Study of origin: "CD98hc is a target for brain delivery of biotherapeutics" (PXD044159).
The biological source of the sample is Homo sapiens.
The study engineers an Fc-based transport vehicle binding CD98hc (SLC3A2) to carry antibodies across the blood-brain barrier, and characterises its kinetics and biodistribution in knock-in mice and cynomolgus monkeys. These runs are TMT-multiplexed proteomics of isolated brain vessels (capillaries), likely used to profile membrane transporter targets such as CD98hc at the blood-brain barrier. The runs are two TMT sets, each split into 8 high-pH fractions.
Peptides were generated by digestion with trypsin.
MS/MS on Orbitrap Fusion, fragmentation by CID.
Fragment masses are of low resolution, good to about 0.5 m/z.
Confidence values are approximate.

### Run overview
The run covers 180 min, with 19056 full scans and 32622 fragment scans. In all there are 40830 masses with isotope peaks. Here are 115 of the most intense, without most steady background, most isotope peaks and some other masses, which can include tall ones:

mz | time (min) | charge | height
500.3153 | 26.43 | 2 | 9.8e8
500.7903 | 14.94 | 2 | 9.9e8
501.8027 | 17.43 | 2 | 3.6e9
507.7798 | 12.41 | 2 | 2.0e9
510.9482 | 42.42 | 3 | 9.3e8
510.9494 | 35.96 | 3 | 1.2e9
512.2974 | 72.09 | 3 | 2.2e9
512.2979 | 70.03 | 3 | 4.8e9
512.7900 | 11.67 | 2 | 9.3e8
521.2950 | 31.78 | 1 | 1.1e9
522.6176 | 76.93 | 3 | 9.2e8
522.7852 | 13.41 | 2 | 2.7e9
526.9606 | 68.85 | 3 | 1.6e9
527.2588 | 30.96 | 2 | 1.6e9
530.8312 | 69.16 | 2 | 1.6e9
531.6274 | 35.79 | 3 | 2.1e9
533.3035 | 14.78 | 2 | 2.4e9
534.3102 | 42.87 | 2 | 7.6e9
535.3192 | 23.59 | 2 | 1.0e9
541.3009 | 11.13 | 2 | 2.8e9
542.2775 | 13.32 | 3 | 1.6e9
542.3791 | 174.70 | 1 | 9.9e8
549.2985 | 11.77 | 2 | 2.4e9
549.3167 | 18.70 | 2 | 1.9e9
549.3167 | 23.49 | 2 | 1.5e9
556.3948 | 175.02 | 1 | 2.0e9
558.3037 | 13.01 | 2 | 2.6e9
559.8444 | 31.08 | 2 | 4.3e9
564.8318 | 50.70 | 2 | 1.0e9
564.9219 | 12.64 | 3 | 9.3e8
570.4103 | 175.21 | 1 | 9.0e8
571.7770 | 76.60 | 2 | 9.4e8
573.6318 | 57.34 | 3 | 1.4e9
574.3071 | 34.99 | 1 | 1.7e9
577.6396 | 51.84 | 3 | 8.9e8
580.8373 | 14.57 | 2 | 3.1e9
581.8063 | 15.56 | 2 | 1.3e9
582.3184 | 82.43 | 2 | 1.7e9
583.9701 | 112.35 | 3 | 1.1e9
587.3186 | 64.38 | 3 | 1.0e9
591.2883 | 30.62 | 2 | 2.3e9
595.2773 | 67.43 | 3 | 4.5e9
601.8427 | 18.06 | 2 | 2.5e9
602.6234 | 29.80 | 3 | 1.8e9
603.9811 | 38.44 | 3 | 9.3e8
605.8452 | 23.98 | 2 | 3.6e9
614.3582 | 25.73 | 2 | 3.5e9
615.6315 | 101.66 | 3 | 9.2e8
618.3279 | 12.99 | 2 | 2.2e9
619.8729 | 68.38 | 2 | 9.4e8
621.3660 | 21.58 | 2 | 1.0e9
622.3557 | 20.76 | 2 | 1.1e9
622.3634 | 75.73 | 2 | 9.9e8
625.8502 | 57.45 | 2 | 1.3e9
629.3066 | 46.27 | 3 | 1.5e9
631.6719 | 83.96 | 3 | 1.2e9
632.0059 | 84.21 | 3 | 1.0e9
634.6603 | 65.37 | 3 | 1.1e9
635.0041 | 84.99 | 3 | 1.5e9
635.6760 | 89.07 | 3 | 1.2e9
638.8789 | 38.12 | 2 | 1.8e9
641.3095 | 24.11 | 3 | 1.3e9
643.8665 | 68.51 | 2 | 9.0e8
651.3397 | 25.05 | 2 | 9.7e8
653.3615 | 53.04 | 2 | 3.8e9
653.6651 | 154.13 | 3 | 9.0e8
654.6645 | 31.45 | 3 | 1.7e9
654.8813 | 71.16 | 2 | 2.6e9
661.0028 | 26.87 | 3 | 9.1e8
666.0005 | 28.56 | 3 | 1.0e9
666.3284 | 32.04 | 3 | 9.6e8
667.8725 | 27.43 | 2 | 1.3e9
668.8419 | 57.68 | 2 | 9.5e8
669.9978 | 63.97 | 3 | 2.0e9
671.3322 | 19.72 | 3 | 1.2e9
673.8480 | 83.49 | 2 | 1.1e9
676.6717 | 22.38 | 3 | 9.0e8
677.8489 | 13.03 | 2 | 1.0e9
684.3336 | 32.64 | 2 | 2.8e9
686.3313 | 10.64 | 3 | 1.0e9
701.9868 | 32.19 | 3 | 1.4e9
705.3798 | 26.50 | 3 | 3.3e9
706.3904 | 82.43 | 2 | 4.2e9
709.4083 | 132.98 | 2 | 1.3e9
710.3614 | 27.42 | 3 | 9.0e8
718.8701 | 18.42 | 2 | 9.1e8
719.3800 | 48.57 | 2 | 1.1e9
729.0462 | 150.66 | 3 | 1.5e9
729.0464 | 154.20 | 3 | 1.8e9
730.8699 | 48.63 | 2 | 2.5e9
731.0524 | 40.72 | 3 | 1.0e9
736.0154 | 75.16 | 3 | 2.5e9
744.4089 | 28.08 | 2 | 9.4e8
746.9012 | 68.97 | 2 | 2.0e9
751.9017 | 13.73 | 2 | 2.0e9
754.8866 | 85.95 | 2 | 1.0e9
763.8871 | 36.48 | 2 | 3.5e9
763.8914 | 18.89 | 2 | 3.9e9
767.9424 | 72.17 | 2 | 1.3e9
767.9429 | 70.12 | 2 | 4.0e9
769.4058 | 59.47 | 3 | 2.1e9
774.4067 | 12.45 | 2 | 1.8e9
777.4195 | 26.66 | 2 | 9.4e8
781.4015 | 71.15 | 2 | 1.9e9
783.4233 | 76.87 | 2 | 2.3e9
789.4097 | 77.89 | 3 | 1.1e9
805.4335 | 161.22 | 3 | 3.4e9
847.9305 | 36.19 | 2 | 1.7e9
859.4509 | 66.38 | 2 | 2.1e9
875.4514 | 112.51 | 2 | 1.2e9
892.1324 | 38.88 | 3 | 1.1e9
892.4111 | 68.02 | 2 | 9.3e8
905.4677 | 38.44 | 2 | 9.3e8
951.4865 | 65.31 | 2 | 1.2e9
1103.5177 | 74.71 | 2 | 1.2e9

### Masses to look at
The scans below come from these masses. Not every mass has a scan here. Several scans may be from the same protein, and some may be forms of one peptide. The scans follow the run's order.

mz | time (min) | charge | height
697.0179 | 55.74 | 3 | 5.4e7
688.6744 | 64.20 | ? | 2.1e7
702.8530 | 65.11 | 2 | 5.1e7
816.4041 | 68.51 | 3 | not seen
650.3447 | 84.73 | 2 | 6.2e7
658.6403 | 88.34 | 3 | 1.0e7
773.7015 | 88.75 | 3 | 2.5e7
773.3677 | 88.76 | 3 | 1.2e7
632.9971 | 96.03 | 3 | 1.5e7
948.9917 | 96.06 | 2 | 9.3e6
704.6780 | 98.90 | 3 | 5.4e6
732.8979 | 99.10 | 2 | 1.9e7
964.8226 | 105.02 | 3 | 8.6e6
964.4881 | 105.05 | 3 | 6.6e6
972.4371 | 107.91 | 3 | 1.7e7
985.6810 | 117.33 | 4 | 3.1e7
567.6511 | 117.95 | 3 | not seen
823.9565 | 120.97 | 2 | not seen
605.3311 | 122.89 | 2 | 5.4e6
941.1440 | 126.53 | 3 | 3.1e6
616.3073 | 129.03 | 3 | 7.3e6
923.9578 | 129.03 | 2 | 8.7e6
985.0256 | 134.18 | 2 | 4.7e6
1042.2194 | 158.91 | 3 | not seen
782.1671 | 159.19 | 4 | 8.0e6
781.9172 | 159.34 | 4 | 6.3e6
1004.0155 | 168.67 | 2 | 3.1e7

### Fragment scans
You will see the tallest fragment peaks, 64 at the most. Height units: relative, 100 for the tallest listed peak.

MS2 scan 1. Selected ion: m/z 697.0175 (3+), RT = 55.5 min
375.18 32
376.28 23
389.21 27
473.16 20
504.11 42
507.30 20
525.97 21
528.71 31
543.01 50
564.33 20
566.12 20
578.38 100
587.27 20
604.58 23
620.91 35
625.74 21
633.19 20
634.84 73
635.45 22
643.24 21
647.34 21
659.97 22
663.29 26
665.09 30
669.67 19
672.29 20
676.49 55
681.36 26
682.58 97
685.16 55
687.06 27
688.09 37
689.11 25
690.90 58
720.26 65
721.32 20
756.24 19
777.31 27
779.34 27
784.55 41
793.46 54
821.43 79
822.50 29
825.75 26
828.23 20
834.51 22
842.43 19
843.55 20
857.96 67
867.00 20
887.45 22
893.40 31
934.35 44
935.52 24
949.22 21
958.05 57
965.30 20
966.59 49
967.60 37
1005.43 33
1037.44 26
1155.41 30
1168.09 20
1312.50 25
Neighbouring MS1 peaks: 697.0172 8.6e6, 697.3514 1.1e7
Interpreted peaks:
* 375.18 = y3
* 389.21 = b4^2+
* 504.11 = y4
* 543.01 = b7^2+
* 578.38 = b8^2+
* 625.74 = b9-H2O^2+
* 633.19 = y5
* 634.84 = b9^2+
* 676.49 = b10-H2O^2+
* 685.16 = b10^2+
* 690.90 = precursor-H2O^3+
* 720.26 = y6
* 777.31 = b4
* 784.55 = b12-H2O^2+
* 793.46 = b12^2+
* 821.43 = y7
* 822.50 = y7 iso1
* 834.51 = b5
* 857.96 = b13^2+
* 893.40 = b14^2+
* 934.35 = y8
* 935.52 = y8 iso1
* 958.05 = b15^2+
* 1005.43 = y9
* 1155.41 = b8
* 1312.50 = y12
Peptide: [TMT6plex]-VRYEGSYALTSEEAER (0.99)
Protein: Caveolae-associated protein 2 (CAVIN2, O95810)

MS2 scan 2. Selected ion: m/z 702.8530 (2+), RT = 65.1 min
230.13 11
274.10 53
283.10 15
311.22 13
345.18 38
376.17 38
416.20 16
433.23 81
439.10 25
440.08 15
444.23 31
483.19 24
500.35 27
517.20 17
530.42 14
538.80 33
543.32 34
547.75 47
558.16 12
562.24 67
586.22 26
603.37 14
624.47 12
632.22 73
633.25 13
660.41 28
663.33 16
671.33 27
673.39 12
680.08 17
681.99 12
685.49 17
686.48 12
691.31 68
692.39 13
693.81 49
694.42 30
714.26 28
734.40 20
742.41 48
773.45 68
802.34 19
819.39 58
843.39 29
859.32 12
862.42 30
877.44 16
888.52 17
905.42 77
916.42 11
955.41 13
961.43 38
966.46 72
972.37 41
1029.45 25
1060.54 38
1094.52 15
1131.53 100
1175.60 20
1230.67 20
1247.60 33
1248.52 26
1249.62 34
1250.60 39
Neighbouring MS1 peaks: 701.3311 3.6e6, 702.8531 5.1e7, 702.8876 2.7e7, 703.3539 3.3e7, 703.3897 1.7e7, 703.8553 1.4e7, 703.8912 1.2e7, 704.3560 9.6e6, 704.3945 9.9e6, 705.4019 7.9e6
Interpreted peaks:
* 283.10 = a2
* 311.22 = b2
* 376.17 = y1
* 416.20 = y2-NH3
* 433.23 = y2
* 439.10 = b3
* 547.75 = y7^2+
* 562.24 = y3
* 586.22 = b4
* 691.31 = y4
* 692.39 = y4 iso1
* 693.81 = precursor-H2O^2+
* 714.26 = b5
* 802.34 = y5-NH3
* 819.39 = y5
* 843.39 = b6
* 955.41 = b7-NH3
* 966.46 = y6
* 972.37 = b7
* 1029.45 = b8
* 1094.52 = y7
Peptide: YFQFQEEGK[TMT6plex] (0.99)
Protein: Actin-related protein 2/3 complex subunit 2 (ARPC2, O15144)

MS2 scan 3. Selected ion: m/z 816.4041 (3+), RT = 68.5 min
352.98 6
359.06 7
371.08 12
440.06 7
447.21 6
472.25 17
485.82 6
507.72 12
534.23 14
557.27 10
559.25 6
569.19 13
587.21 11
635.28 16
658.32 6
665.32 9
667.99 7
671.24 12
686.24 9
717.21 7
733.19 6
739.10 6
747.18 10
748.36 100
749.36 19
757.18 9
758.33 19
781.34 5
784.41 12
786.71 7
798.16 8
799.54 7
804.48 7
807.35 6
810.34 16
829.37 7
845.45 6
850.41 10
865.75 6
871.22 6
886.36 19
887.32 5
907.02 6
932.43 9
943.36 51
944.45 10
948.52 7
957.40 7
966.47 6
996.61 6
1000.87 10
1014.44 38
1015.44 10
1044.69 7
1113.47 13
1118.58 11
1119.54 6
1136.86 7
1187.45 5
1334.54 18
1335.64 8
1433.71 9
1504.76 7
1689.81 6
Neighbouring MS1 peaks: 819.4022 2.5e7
Interpreted peaks:
* 359.06 = b1
* 447.21 = y4
* 472.25 = b2
* 507.72 = y11^2+
* 534.23 = y5
* 557.27 = y12^2+
* 635.28 = b3
* 665.32 = y14^2+
* 671.24 = y6
* 717.21 = b11^2+
* 748.36 = b4
* 749.36 = b4 iso1
* 758.33 = y7
* 781.34 = b13^2+
* 829.37 = y8
* 845.45 = b5
* 850.41 = y18^2+
* 886.36 = y9
* 887.32 = y9 iso1
* 907.02 = y19^2+
* 932.43 = b6
* 943.36 = y10
* 944.45 = y10 iso1
* 948.52 = b17-H2O^2+
* 957.40 = b17^2+
* 1000.87 = b18^2+
* 1014.44 = y11
* 1015.44 = y11 iso1
* 1044.69 = b19^2+
* 1113.47 = y12
* 1118.58 = b8
* 1119.54 = b8 iso1
* 1136.86 = b21^2+
* 1334.54 = b10
* 1335.64 = b10 iso1
* 1433.71 = b11
* 1504.76 = b12
* 1689.81 = b15
Peptide: [TMT6plex]-ELYIPSGESEVAGGASHSSGQR (0.99)
Protein: Synemin (SYNM, O15061)

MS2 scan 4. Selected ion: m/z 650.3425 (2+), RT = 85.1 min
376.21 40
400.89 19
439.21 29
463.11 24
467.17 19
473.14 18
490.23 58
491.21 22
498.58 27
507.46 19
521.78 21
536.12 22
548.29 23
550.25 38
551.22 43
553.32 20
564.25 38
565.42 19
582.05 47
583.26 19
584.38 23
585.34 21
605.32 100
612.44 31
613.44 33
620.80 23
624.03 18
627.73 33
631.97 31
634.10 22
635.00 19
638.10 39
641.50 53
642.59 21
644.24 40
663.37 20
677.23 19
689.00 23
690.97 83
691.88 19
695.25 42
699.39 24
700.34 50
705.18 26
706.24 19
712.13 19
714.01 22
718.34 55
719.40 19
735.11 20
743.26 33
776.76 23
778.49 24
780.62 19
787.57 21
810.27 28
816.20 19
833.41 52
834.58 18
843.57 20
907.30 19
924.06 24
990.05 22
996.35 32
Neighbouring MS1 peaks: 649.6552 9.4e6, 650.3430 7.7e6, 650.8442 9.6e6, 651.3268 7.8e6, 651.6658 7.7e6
Interpreted peaks:
* 376.21 = y1
* 467.17 = b4
* 490.23 = y2
* 491.21 = y2 iso1
* 548.29 = y7^2+
* 582.05 = b5
* 605.32 = y3
* 641.50 = precursor-H2O^2+
* 677.23 = b6-H2O
* 695.25 = b6
* 718.34 = y4
* 719.40 = y4 iso1
* 810.27 = b7
* 833.41 = y5
* 834.58 = y5 iso1
* 907.30 = b8-NH3
* 996.35 = y6
Peptide: FGVYDIDNK[TMT6plex] (0.99)
Protein: Copine-3 (CPNE3, O75131)

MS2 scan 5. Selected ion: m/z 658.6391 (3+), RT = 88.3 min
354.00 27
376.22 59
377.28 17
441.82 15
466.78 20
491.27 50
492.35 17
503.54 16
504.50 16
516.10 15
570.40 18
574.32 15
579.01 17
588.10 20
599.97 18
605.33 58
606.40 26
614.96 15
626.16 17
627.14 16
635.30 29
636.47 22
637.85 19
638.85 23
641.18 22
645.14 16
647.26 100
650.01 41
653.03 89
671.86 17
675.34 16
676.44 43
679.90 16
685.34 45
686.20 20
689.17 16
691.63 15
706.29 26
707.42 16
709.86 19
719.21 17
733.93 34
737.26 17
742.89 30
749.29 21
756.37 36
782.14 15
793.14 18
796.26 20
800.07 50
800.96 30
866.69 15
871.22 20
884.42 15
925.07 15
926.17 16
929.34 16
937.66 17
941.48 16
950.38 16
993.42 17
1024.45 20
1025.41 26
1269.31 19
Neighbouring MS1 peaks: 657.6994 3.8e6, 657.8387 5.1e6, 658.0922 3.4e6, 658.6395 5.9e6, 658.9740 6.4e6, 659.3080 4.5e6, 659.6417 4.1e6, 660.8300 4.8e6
Interpreted peaks:
* 376.22 = y1
* 377.28 = y1 iso1
* 491.27 = y2
* 492.35 = y2 iso1
* 570.40 = b9^2+
* 605.33 = y3
* 606.40 = y3 iso1
* 676.44 = b11-H2O^2+
* 685.34 = b11^2+
* 706.29 = y4
* 800.07 = b13^2+
* 950.38 = y6
* 1024.45 = b8
Peptide: SFDYHQFVDETNDK[TMT6plex] (0.99)
Protein: Apolipoprotein B-100 (APOB, P04114)

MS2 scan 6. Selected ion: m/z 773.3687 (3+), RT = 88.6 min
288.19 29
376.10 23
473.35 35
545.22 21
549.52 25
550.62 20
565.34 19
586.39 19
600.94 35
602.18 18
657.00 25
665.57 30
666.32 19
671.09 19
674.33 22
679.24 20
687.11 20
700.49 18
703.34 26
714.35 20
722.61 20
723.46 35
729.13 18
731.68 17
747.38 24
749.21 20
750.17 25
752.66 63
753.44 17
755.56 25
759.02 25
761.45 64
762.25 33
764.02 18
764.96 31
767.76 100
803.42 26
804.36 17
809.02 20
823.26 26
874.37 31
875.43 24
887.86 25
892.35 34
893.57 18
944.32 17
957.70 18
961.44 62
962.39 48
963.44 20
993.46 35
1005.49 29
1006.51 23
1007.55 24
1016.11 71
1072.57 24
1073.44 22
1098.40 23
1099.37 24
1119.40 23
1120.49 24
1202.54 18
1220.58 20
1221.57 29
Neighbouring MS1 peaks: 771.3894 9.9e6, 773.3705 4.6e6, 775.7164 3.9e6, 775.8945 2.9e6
Interpreted peaks:
* 288.19 = y2
* 545.22 = y4 or b2
* 674.33 = y5
* 679.24 = b9^2+
* 761.45 = b4
* 803.42 = y6
* 804.36 = y6 iso1
* 874.37 = y7
* 887.86 = y15^2+ or b13^2+
* 892.35 = b5
* 961.44 = y8
* 962.39 = y8 iso1
* 1005.49 = b6
* 1006.51 = b6 iso1
* 1016.11 = b15^2+
* 1072.57 = b16^2+
* 1098.40 = y9
* 1202.54 = b8-H2O
* 1220.58 = b8
Peptide: [TMT6plex]-EWSEMINTHSAEEQEIR (0.99)
Protein: 1-phosphatidylinositol 4,5-bisphosphate phosphodiesterase beta-4 (PLCB4, Q15147)

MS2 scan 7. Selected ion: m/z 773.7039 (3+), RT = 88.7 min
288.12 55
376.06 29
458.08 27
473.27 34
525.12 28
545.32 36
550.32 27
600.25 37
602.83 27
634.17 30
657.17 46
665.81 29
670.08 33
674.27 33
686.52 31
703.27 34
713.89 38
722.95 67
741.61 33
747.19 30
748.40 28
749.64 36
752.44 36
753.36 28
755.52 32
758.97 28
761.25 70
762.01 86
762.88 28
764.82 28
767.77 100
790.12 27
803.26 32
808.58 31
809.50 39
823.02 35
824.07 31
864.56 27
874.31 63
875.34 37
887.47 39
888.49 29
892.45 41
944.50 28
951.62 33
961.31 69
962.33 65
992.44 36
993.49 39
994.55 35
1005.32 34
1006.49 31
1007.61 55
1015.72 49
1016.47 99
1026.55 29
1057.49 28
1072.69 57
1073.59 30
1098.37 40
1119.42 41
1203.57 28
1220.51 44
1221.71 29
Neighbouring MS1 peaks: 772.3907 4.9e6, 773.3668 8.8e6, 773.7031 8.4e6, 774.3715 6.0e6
Interpreted peaks:
* 288.12 = y2
* 545.32 = y4 or b2
* 600.25 = y10^2+
* 657.17 = y11^2+
* 674.27 = y5
* 713.89 = y12^2+
* 722.95 = b10^2+
* 761.25 = b4
* 803.26 = y6
* 823.02 = b12^2+
* 874.31 = y7
* 875.34 = y7 iso1
* 887.47 = y15^2+ or b13^2+
* 951.62 = b14^2+
* 961.31 = y8
* 1005.32 = b6
* 1015.72 = b15^2+
* 1072.69 = b16^2+
* 1098.37 = y9
* 1119.42 = b7
* 1220.51 = b8
Peptide: [TMT6plex]-EWSEMINTHSAEEQEIR via the M+1 peak (0.99)
Protein: 1-phosphatidylinositol 4,5-bisphosphate phosphodiesterase beta-4 (PLCB4, Q15147)

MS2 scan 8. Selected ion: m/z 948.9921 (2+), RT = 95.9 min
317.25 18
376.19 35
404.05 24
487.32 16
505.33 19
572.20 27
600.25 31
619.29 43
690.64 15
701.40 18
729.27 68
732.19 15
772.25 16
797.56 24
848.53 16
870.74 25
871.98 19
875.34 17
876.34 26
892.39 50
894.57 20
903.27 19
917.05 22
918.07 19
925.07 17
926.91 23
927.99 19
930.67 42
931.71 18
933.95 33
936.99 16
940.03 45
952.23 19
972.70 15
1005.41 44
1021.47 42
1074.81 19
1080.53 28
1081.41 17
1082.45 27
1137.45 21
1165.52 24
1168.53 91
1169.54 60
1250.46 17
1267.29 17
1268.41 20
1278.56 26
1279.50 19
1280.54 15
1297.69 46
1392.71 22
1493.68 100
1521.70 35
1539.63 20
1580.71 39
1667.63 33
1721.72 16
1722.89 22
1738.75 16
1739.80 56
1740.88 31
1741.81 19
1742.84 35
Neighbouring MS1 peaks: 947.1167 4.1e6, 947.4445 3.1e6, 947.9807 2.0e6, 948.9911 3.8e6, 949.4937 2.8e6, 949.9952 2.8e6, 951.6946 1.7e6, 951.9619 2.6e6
Interpreted peaks:
* 317.25 = b1
* 376.19 = y1 or a2
* 404.05 = b2
* 487.32 = y2-H2O
* 505.33 = y2
* 572.20 = a4
* 600.25 = b4
* 619.29 = y3
* 701.40 = a5
* 729.27 = b5
* 875.34 = y5-NH3
* 876.34 = b6
* 892.39 = y5
* 940.03 = precursor-H2O^2+
* 1005.41 = b7
* 1021.47 = y6
* 1137.45 = a8
* 1165.52 = b8
* 1168.53 = y7
* 1169.54 = y7 iso1
* 1278.56 = b9
* 1279.50 = b9 iso1
* 1297.69 = y8
* 1392.71 = b10
* 1493.68 = y10
* 1521.70 = b11
* 1580.71 = y11
Peptide: [TMT6plex]-SSPVEFEC[Carbamidomethyl]INEK[TMT6plex] (0.99)
Protein: Copine-3 (CPNE3, O75131)

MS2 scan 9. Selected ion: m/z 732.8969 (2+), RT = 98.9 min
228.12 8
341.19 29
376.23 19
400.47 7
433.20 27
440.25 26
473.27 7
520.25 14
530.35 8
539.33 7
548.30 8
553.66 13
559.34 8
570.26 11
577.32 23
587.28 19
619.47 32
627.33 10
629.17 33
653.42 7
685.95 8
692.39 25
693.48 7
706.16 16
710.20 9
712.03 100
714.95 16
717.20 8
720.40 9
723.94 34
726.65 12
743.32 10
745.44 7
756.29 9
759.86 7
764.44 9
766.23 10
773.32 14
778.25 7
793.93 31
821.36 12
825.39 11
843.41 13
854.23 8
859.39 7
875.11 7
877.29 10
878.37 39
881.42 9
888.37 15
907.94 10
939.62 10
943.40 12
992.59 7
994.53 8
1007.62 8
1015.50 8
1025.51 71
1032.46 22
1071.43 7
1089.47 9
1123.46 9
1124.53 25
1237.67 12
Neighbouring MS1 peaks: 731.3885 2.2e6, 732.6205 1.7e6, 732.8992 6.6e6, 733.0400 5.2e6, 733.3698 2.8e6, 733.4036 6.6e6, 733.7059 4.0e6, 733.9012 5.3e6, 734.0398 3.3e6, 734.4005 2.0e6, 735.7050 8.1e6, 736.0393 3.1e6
Interpreted peaks:
* 228.12 = b2
* 341.19 = b3
* 376.23 = y1
* 433.20 = y2
* 440.25 = b4
* 520.25 = y3
* 570.26 = b5-NH3
* 577.32 = y4
* 587.28 = b5
* 619.47 = y10^2+
* 627.33 = b6-NH3
* 692.39 = y5
* 693.48 = y5 iso1
* 723.94 = precursor-H2O^2+
* 745.44 = a7
* 756.29 = b7-NH3
* 773.32 = b7
* 821.36 = y6
* 878.37 = y7
* 888.37 = b8
* 1015.50 = b10-NH3
* 1025.51 = y8
* 1032.46 = b10
* 1071.43 = b11-H2O
* 1089.47 = b11
* 1124.53 = y9
* 1237.67 = y10
Peptide: NILVFGEDGSGK[TMT6plex] (0.99)
Protein: Cytoplasmic dynein 1 light intermediate chain 2 (DYNC1LI2, O43237)

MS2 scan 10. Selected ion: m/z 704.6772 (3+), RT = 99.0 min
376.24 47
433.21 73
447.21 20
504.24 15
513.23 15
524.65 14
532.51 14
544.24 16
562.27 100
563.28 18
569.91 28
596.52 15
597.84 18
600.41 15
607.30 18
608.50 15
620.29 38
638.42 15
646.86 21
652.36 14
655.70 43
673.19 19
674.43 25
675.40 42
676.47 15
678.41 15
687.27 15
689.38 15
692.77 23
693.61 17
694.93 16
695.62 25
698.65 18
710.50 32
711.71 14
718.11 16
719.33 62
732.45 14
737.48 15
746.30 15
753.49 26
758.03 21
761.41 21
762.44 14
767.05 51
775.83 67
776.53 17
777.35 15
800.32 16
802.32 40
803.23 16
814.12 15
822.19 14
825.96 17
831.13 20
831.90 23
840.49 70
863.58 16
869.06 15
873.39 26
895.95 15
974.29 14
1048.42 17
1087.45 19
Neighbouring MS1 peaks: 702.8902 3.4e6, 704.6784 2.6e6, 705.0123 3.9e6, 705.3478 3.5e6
Interpreted peaks:
* 376.24 = y1
* 433.21 = y2
* 524.65 = b9^2+
* 544.24 = y3-H2O
* 562.27 = y3
* 563.28 = y3 iso1
* 675.40 = y4
* 676.47 = y4 iso1
* 710.50 = b13-H2O^2+
* 719.33 = b13^2+
* 746.30 = y5
* 767.05 = b14-H2O^2+
* 775.83 = b14^2+
* 840.49 = b15^2+
* 869.06 = b16^2+
* 1048.42 = b9
Peptide: TEHGSEM[Oxidation]LFFGNAIEGK[TMT6plex] (0.99)
Protein: Apolipoprotein B-100 (APOB, P04114)

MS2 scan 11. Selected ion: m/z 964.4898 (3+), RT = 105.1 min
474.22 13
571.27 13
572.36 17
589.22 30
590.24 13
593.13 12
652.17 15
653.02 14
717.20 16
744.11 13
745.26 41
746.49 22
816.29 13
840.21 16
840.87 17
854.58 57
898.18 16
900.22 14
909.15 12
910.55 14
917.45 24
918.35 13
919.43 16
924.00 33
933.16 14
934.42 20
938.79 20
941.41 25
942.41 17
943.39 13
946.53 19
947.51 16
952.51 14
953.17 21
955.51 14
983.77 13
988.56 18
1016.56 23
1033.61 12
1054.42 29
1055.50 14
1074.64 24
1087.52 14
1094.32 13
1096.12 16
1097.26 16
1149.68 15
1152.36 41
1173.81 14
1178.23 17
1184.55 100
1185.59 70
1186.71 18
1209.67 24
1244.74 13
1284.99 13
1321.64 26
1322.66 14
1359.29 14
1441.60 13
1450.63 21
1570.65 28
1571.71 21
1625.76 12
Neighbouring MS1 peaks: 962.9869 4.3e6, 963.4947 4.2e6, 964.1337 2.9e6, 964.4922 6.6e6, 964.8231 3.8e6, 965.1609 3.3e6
Interpreted peaks:
* 474.22 = b2
* 571.27 = b3-H2O
* 589.22 = b3
* 590.24 = b3 iso1
* 745.26 = b5
* 816.29 = y7
* 854.58 = b13^2+
* 910.55 = y16-H2O^2+
* 917.45 = y8
* 918.35 = y8 iso1
* 919.43 = y16^2+
* 941.41 = b7
* 942.41 = b7 iso1
* 1016.56 = y9
* 1054.42 = b8
* 1055.50 = b8 iso1
* 1087.52 = y10
* 1152.36 = y21^2+
* 1184.55 = y11
* 1185.59 = y11 iso1
* 1209.67 = y22^2+
* 1244.74 = b21^2+
* 1321.64 = y12
* 1322.66 = y12 iso1
* 1359.29 = b23^2+
* 1441.60 = b11
* 1450.63 = y13
* 1570.65 = b12
* 1571.71 = b12 iso1
Peptide: [TMT6plex]-EDDGVPVIC[Carbamidomethyl]QVEHPAVTGNLQTQR (0.99)
Protein: Cell adhesion molecule 1 (CADM1, Q9BY67)

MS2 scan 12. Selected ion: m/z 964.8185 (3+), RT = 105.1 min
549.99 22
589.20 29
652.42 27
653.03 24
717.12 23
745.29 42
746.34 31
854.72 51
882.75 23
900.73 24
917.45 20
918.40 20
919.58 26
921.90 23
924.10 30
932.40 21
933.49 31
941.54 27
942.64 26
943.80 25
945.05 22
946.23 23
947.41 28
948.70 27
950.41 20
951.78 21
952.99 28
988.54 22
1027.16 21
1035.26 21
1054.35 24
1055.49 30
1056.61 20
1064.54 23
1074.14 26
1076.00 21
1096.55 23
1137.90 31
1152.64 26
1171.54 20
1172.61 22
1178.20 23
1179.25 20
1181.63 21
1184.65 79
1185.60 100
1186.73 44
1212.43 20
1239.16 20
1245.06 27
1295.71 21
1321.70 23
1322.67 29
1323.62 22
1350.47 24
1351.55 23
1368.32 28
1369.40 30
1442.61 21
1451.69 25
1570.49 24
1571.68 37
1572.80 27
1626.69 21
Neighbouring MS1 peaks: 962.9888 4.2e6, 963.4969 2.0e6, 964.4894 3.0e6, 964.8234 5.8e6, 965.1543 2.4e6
Compared with scan 11, the neutral mass is about 0.99 Da heavier. Recurring here: scan 11's b5, b7, b13^2+, b21^2+, y8, y11, y12 and y21^2+.
Interpreted peaks:
* 589.20 = b3
* 652.42 = y12-H2O^2+
* 745.29 = b5
* 854.72 = b13^2+
* 917.45 = y8
* 941.54 = b7
* 988.54 = b16^2+
* 1152.64 = y21^2+
* 1184.65 = y11
* 1245.06 = b21^2+
* 1295.71 = b22^2+
* 1321.70 = y12
* 1442.61 = b11
* 1571.68 = b12
* 1572.80 = b12 iso1
Peptide: [TMT6plex]-EDDGVPVIC[Carbamidomethyl]Q[Deamidated]VEHPAVTGNLQTQR (0.50); or other (0.50)
Protein: Cell adhesion molecule 1 (CADM1, Q9BY67), if the peptide is right

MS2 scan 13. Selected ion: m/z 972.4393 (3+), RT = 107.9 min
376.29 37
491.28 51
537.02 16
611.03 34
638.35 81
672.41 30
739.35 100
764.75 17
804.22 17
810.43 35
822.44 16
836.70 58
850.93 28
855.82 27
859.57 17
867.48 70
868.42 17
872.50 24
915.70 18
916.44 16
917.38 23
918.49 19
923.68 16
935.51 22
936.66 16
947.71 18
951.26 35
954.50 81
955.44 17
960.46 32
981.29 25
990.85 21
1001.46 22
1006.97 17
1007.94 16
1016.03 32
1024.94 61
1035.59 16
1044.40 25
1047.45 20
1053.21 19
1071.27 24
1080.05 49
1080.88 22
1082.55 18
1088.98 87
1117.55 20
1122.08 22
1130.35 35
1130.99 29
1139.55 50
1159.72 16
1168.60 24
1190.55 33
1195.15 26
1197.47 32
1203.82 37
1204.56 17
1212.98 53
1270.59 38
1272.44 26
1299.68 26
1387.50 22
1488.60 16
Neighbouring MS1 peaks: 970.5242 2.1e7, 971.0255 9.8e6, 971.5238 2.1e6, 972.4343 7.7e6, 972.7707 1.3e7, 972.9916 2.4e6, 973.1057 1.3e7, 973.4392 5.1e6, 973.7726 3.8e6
Interpreted peaks: no assignments
Peptide: no peptide assigned

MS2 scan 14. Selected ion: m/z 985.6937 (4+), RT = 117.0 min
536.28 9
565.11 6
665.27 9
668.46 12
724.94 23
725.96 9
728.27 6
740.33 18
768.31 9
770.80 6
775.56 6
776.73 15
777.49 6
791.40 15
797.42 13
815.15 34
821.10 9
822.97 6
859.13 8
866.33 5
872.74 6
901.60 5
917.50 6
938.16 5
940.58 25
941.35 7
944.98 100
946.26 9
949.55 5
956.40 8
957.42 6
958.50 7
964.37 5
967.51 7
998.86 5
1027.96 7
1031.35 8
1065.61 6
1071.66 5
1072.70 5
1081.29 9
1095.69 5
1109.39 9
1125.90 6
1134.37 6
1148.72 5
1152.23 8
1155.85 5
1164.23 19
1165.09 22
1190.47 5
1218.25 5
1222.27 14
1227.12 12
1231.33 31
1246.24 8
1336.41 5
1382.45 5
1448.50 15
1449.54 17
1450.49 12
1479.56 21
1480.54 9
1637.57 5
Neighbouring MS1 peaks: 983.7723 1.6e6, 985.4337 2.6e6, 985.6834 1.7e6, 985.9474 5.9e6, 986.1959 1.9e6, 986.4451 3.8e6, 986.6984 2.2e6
Interpreted peaks:
* 565.11 = y5
* 728.27 = y6
* 740.33 = y13^2+
* 797.42 = b20^3+
* 815.15 = b21-H2O^3+
* 821.10 = b21^3+
* 859.13 = y7
* 946.26 = y8
* 1095.69 = b18^2+
* 1109.39 = y9
* 1152.23 = b19^2+
* 1190.47 = b10
* 1222.27 = b21-H2O^2+
* 1227.12 = b32^3+
* 1231.33 = b21^2+
* 1382.45 = y12
* 1479.56 = y13
* 1480.54 = y13 iso1
* 1637.57 = y15
Peptide: [TMT6plex]-ADGATSDDLDLHDDRLSYLSAPGSEYSMYSTDSR (0.90)
Protein: Tight junction protein 1 (TJP1, Q07157)

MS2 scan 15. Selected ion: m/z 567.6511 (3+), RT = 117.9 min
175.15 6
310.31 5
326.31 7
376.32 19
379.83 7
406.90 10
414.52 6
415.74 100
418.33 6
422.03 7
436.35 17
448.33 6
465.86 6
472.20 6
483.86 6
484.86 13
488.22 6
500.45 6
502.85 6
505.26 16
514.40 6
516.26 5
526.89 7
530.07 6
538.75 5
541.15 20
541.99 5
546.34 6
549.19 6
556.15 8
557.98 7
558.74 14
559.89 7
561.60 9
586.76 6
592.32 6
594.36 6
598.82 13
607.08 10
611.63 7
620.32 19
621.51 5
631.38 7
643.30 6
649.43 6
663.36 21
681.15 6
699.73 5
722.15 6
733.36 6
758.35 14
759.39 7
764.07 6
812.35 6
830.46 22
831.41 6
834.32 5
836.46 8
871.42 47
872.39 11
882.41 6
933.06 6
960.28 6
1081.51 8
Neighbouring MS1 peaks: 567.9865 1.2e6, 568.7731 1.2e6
Interpreted peaks:
* 376.32 = y1
* 379.83 = b6^2+
* 415.74 = y5^2+
* 436.35 = b7^2+
* 472.20 = y6^2+
* 484.86 = b8^2+
* 488.22 = y2-NH3
* 505.26 = y2
* 514.40 = b4
* 541.15 = b9^2+
* 561.60 = precursor-H2O^3+
* 594.36 = y8^2+
* 598.82 = b10^2+
* 620.32 = y3
* 621.51 = y3 iso1
* 643.30 = b5
* 663.36 = b11^2+
* 733.36 = y4
* 758.35 = b6
* 759.39 = b6 iso1
* 830.46 = y5
* 831.41 = y5 iso1
* 871.42 = b7
* 872.39 = b7 iso1
* 1081.51 = b9
Peptide: RFPLEDIPLDEK[TMT6plex] (0.99)
Protein: 1-acyl-sn-glycerol-3-phosphate acyltransferase gamma (AGPAT3, Q9NRZ7)

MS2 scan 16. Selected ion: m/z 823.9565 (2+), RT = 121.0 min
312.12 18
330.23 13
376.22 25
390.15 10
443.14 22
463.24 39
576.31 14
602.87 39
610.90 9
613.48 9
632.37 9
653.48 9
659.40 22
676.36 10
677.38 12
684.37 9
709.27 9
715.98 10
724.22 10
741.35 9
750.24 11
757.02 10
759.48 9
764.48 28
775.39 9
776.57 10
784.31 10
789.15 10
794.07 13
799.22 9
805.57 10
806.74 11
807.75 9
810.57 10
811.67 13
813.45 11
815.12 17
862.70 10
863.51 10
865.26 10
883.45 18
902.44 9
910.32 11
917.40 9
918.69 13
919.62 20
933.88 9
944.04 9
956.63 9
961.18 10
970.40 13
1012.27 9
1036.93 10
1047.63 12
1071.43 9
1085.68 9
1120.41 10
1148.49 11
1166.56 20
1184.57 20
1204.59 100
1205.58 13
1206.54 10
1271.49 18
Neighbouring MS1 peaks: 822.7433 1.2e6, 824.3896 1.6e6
Interpreted peaks:
* 312.12 = b3-H2O
* 330.23 = b3
* 376.22 = y1
* 443.14 = b4
* 463.24 = y2
* 576.31 = y3
* 602.87 = y9^2+
* 659.40 = y4-H2O or y10^2+
* 677.38 = y4
* 715.98 = y11^2+
* 764.48 = y5
* 784.31 = b7
* 815.12 = precursor-H2O^2+
* 863.51 = y6
* 883.45 = b8
* 970.40 = b9
* 1071.43 = b10
* 1166.56 = b11-H2O
* 1184.57 = b11
* 1204.59 = y9
* 1205.58 = y9 iso1
* 1271.49 = b12
Peptide: DTLLPDEVSTLSK[TMT6plex] (0.99)
Protein: Reticulon-4 (RTN4, Q9NQC3)

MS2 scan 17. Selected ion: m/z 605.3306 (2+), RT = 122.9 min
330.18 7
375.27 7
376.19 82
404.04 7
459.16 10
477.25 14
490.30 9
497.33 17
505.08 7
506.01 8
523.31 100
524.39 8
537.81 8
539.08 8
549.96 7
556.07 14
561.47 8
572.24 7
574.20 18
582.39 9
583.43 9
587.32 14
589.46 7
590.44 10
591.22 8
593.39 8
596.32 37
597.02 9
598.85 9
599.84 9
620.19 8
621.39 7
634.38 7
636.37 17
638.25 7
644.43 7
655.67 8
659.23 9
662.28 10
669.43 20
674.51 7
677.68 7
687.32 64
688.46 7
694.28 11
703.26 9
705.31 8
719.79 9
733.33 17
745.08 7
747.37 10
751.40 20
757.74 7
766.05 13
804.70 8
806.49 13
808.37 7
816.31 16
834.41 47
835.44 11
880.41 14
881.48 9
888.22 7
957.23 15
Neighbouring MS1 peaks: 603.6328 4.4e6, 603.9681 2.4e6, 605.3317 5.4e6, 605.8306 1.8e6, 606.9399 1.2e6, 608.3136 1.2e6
Interpreted peaks:
* 330.18 = b3
* 376.19 = y1
* 459.16 = b4
* 497.33 = y6^2+
* 523.31 = y2
* 524.39 = y2 iso1
* 574.20 = b5
* 596.32 = precursor-H2O^2+
* 636.37 = y3
* 687.32 = b6
* 688.46 = b6 iso1
* 751.40 = y4
* 816.31 = b7-H2O
* 834.41 = b7
* 835.44 = b7 iso1
* 880.41 = y5
* 881.48 = y5 iso1
Peptide: TDIEDLFK[TMT6plex] (0.99)
Protein: 1-phosphatidylinositol 4,5-bisphosphate phosphodiesterase beta-4 (PLCB4, Q15147)

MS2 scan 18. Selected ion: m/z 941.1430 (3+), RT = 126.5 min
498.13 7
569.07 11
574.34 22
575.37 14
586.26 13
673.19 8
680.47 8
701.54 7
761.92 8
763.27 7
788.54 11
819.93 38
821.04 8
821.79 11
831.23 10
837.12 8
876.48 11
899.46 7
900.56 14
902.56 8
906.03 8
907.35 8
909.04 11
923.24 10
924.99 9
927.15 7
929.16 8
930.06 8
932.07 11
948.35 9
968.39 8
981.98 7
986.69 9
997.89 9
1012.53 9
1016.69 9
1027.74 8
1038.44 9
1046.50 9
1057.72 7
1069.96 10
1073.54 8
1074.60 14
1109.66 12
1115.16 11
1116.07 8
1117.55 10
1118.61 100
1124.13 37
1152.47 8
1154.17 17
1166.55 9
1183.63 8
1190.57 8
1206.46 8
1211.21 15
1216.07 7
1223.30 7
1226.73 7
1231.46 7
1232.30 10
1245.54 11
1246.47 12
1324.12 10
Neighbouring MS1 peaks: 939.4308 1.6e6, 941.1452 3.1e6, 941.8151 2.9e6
Interpreted peaks:
* 498.13 = b5-NH3
* 586.26 = b6
* 819.93 = y12^2+
* 876.48 = y13^2+
* 932.07 = b19-H2O^2+
* 1012.53 = y17^2+
* 1038.44 = y7
* 1069.96 = y18^2+
* 1118.61 = y19^2+
* 1154.17 = y20^2+
* 1183.63 = b13
* 1211.21 = y21^2+
Peptide: SEIANAPDGAGSLPC[Carbamidomethyl]TELPHDLSLK[TMT6plex] (0.99)
Protein: Reticulon-4 (RTN4, Q9NQC3)

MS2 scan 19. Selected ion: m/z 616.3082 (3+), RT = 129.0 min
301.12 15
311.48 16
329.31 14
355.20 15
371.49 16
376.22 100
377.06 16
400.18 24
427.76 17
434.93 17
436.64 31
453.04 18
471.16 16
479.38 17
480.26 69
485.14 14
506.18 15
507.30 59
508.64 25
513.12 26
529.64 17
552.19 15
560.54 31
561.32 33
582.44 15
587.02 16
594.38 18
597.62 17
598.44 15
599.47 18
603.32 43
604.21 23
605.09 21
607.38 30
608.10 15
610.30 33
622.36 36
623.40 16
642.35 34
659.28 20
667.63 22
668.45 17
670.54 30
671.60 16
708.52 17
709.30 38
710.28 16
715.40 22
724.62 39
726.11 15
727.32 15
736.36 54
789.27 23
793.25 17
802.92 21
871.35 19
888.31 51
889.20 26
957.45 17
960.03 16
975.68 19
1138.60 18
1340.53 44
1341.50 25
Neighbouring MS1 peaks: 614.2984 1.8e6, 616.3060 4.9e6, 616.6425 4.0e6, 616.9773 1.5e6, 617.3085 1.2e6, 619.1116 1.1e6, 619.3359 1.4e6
Interpreted peaks:
* 301.12 = b3
* 355.20 = y4^2+
* 376.22 = y1
* 377.06 = y1 iso1
* 400.18 = b4
* 436.64 = y5^2+
* 479.38 = b9-H2O^2+
* 480.26 = y6^2+
* 507.30 = y2
* 513.12 = b5
* 529.64 = y7^2+
* 603.32 = y8^2+
* 610.30 = precursor-H2O^3+
* 622.36 = y3
* 623.40 = y3 iso1
* 642.35 = b6
* 667.63 = y9^2+
* 709.30 = y4
* 710.28 = y4 iso1
* 724.62 = y10^2+
* 736.36 = b13^2+
* 789.27 = b7
* 888.31 = b8
* 889.20 = b8 iso1
* 957.45 = b9-H2O
* 1138.60 = b10
* 1340.53 = b12
* 1341.50 = b12 iso1
Peptide: NEGVIEFVSYSDMK[TMT6plex] (0.99)
Protein: Serine/arginine-rich splicing factor 4 (SRSF4, Q08170)

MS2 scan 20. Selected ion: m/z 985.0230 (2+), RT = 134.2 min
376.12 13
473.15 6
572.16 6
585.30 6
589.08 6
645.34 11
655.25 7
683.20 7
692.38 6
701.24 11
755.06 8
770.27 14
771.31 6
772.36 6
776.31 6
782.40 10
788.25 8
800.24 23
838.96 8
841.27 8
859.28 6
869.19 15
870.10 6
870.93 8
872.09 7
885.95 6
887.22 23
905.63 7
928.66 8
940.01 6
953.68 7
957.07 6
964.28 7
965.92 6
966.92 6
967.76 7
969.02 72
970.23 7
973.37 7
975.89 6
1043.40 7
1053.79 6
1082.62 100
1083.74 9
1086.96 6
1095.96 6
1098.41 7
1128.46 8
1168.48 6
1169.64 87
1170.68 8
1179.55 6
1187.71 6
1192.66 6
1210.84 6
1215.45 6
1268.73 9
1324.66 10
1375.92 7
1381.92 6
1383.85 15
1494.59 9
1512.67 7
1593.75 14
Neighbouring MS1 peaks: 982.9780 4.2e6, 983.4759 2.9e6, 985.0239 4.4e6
Interpreted peaks:
* 376.12 = y1
* 585.30 = y9^2+
* 645.34 = y4
* 683.20 = b6-H2O
* 692.38 = y11^2+
* 701.24 = b6
* 772.36 = a7
* 782.40 = b7-H2O
* 800.24 = b7
* 869.19 = b8-H2O
* 870.10 = b8-H2O iso1
* 870.93 = y14^2+
* 887.22 = b8
* 928.66 = y6
* 1082.62 = y8
* 1083.74 = y8 iso1
* 1169.64 = y9
* 1170.68 = y9 iso1
* 1268.73 = y10
* 1324.66 = b12
* 1383.85 = y11
* 1494.59 = b14
* 1512.67 = y12
* 1593.75 = b15
Peptide: VEEVEDVSPGPWGLVK[TMT6plex] (0.99)
Protein: Synemin (SYNM, O15061)

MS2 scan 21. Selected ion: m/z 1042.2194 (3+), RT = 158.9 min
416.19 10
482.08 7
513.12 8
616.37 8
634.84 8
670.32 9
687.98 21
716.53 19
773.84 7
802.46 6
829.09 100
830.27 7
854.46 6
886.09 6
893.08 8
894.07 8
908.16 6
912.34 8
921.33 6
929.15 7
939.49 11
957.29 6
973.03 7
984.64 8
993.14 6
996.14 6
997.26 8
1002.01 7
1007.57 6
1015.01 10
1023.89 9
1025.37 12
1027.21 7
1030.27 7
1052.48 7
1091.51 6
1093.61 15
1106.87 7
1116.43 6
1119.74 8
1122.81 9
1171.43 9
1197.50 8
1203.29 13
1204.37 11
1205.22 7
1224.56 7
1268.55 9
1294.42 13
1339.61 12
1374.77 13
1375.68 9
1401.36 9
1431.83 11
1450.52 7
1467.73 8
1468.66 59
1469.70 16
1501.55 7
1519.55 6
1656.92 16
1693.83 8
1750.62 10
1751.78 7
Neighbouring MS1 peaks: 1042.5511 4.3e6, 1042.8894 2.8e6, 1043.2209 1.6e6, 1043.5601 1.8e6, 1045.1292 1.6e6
Interpreted peaks:
* 416.19 = y3
* 616.37 = b3
* 670.32 = b11^2+
* 687.98 = y12^2+
* 716.53 = y13^2+
* 829.09 = y16^2+
* 912.34 = b6
* 929.15 = y18^2+
* 939.49 = y8
* 973.03 = b18^2+
* 993.14 = y20^2+
* 1007.57 = b7-H2O
* 1025.37 = b7
* 1052.48 = y9
* 1093.61 = b20^2+
* 1171.43 = y23^2+
* 1268.55 = b10
* 1339.61 = b11
* 1374.77 = y12
* 1375.68 = y12 iso1
* 1431.83 = y13
* 1468.66 = b12
* 1469.70 = b12 iso1
* 1656.92 = y16
* 1693.83 = b15
Peptide: [TMT6plex]-EQEPAQLN[Deamidated]GAAEPGAGPPQLPEALLLQR (0.95)
Protein: Alpha-1-syntrophin (SNTA1, Q13424)

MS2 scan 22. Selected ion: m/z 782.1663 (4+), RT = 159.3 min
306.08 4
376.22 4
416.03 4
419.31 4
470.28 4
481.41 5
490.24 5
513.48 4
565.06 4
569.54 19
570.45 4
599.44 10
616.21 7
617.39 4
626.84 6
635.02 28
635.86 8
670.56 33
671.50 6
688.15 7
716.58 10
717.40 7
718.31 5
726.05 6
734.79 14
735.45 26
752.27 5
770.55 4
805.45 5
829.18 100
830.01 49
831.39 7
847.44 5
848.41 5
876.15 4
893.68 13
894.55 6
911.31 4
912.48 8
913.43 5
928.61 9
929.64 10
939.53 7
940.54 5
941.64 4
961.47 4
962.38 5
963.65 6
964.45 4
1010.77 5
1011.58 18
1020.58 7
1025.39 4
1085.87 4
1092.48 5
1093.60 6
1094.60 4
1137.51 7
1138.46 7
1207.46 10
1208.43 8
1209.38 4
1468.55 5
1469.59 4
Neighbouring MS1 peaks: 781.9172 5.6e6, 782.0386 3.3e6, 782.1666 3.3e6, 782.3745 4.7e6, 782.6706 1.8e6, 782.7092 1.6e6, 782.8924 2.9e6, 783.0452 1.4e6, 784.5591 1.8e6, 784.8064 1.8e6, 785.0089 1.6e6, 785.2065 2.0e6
Interpreted peaks:
* 599.44 = b9^2+ or b3-NH3
* 616.21 = b3
* 635.02 = b10^2+
* 670.56 = b11^2+
* 716.58 = y13^2+
* 734.79 = b12^2+
* 829.18 = y16^2+
* 847.44 = b15^2+
* 876.15 = b16^2+
* 893.68 = y17^2+
* 912.48 = b6
* 913.43 = b6 iso1
* 939.53 = y8
* 1025.39 = b7
* 1093.60 = b20^2+
* 1468.55 = b12
* 1469.59 = b12 iso1
Peptide: [TMT6plex]-EQEPAQLN[Deamidated]GAAEPGAGPPQLPEALLLQR via the M+1 peak (0.85); or other (0.15)
Protein: Alpha-1-syntrophin (SNTA1, Q13424)

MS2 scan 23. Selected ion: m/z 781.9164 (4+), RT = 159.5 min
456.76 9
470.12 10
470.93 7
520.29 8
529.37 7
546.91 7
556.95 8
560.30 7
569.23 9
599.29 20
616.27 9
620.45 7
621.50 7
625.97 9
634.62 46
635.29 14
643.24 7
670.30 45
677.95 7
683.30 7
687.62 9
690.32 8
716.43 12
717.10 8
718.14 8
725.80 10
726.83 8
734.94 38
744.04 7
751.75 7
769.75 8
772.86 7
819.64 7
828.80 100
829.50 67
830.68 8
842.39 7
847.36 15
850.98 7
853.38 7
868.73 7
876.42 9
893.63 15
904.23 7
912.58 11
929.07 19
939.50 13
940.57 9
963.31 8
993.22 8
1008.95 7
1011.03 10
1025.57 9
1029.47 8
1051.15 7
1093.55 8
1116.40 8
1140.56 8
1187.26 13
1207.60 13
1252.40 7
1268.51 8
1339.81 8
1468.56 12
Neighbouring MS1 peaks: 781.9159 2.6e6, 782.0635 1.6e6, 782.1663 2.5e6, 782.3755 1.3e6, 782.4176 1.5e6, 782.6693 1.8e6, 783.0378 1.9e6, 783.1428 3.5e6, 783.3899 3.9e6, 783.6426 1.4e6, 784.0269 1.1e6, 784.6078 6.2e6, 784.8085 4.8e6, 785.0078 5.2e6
Same neutral mass as scan 21, in a different charge state. Recurring here: that scan's b11^2+, b12, b20^2+, y8, y13^2+, y16^2+, y18^2+ and y20^2+.
Interpreted peaks:
* 456.76 = b6^2+
* 470.12 = b2-NH3 or y8^2+
* 529.37 = y4
* 599.29 = b3-NH3 or b9^2+
* 616.27 = b3
* 670.30 = b11^2+
* 716.43 = y13^2+
* 734.94 = b12^2+
* 828.80 = y16^2+
* 842.39 = y7
* 847.36 = b15^2+
* 876.42 = b16^2+
* 893.63 = y17^2+
* 912.58 = b6
* 929.07 = y18^2+
* 939.50 = y8
* 940.57 = y8 iso1
* 993.22 = y20^2+
* 1025.57 = b7
* 1093.55 = b20^2+
* 1140.56 = b8
* 1268.51 = b10
* 1339.81 = b11
* 1468.56 = b12
Peptide: [TMT6plex]-EQEPAQLN[Deamidated]GAAEPGAGPPQLPEALLLQR (0.90)
Protein: Alpha-1-syntrophin (SNTA1, Q13424)

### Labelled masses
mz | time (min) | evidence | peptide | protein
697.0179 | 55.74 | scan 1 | [TMT6plex]-VRYEGSYALTSEEAER | CAVIN2
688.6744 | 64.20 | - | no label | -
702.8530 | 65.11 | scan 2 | YFQFQEEGK[TMT6plex] | ARPC2
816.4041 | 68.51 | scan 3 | [TMT6plex]-ELYIPSGESEVAGGASHSSGQR | SYNM
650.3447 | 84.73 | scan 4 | FGVYDIDNK[TMT6plex] | CPNE3
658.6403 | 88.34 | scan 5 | SFDYHQFVDETNDK[TMT6plex] | APOB
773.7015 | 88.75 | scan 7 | [TMT6plex]-EWSEMINTHSAEEQEIR via the M+1 peak | PLCB4
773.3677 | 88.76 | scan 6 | [TMT6plex]-EWSEMINTHSAEEQEIR | PLCB4
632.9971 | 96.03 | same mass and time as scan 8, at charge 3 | [TMT6plex]-SSPVEFEC[Carbamidomethyl]INEK[TMT6plex] | CPNE3
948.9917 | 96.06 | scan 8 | [TMT6plex]-SSPVEFEC[Carbamidomethyl]INEK[TMT6plex] | CPNE3
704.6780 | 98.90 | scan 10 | TEHGSEM[Oxidation]LFFGNAIEGK[TMT6plex] | APOB
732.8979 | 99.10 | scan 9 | NILVFGEDGSGK[TMT6plex] | DYNC1LI2
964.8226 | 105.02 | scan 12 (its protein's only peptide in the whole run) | [TMT6plex]-EDDGVPVIC[Carbamidomethyl]Q[Deamidated]VEHPAVTGNLQTQR (uncertain) | CADM1, if the peptide is right (rests on one peptide)
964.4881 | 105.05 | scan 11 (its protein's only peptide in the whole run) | [TMT6plex]-EDDGVPVIC[Carbamidomethyl]QVEHPAVTGNLQTQR | CADM1 (rests on one peptide)
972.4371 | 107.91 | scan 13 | no label | -
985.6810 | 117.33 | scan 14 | [TMT6plex]-ADGATSDDLDLHDDRLSYLSAPGSEYSMYSTDSR | TJP1
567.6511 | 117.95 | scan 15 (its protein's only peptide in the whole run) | RFPLEDIPLDEK[TMT6plex] | AGPAT3 (rests on one peptide)
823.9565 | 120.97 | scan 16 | DTLLPDEVSTLSK[TMT6plex] | RTN4
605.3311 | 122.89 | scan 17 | TDIEDLFK[TMT6plex] | PLCB4
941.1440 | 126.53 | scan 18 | SEIANAPDGAGSLPC[Carbamidomethyl]TELPHDLSLK[TMT6plex] | RTN4
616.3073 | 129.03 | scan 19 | NEGVIEFVSYSDMK[TMT6plex] | SRSF4
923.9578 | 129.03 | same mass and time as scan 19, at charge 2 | NEGVIEFVSYSDMK[TMT6plex] | SRSF4
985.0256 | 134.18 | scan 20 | VEEVEDVSPGPWGLVK[TMT6plex] | SYNM
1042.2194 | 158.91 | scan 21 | [TMT6plex]-EQEPAQLN[Deamidated]GAAEPGAGPPQLPEALLLQR | SNTA1
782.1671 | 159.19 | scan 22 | [TMT6plex]-EQEPAQLN[Deamidated]GAAEPGAGPPQLPEALLLQR via the M+1 peak | SNTA1
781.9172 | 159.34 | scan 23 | [TMT6plex]-EQEPAQLN[Deamidated]GAAEPGAGPPQLPEALLLQR | SNTA1
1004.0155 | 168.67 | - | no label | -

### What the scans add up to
- Scans 3 and 20: 2 peptides of Synemin (SYNM, O15061). These scans cover residues 770-785 and 1072-1093 of its 1565 residues.
- Scans 4 and 8: 2 peptides of Copine-3 (CPNE3, O75131). These scans cover residues 77-85 and 242-253 of its 537 residues.
- Scans 5 and 10: 2 peptides of Apolipoprotein B-100 (APOB, P04114). These scans cover residues 2429-2442 and 2837-2853 of its 4563 residues.
- Scans 6, 7 and 17: 2 peptides of 1-phosphatidylinositol 4,5-bisphosphate phosphodiesterase beta-4 (PLCB4, Q15147). These scans cover residues 220-227 and 1023-1039 of its 1175 residues.
- Scans 16 and 18: 2 peptides of Reticulon-4 (RTN4, Q9NQC3). These scans cover residues 812-824 and 898-922 of its 1192 residues.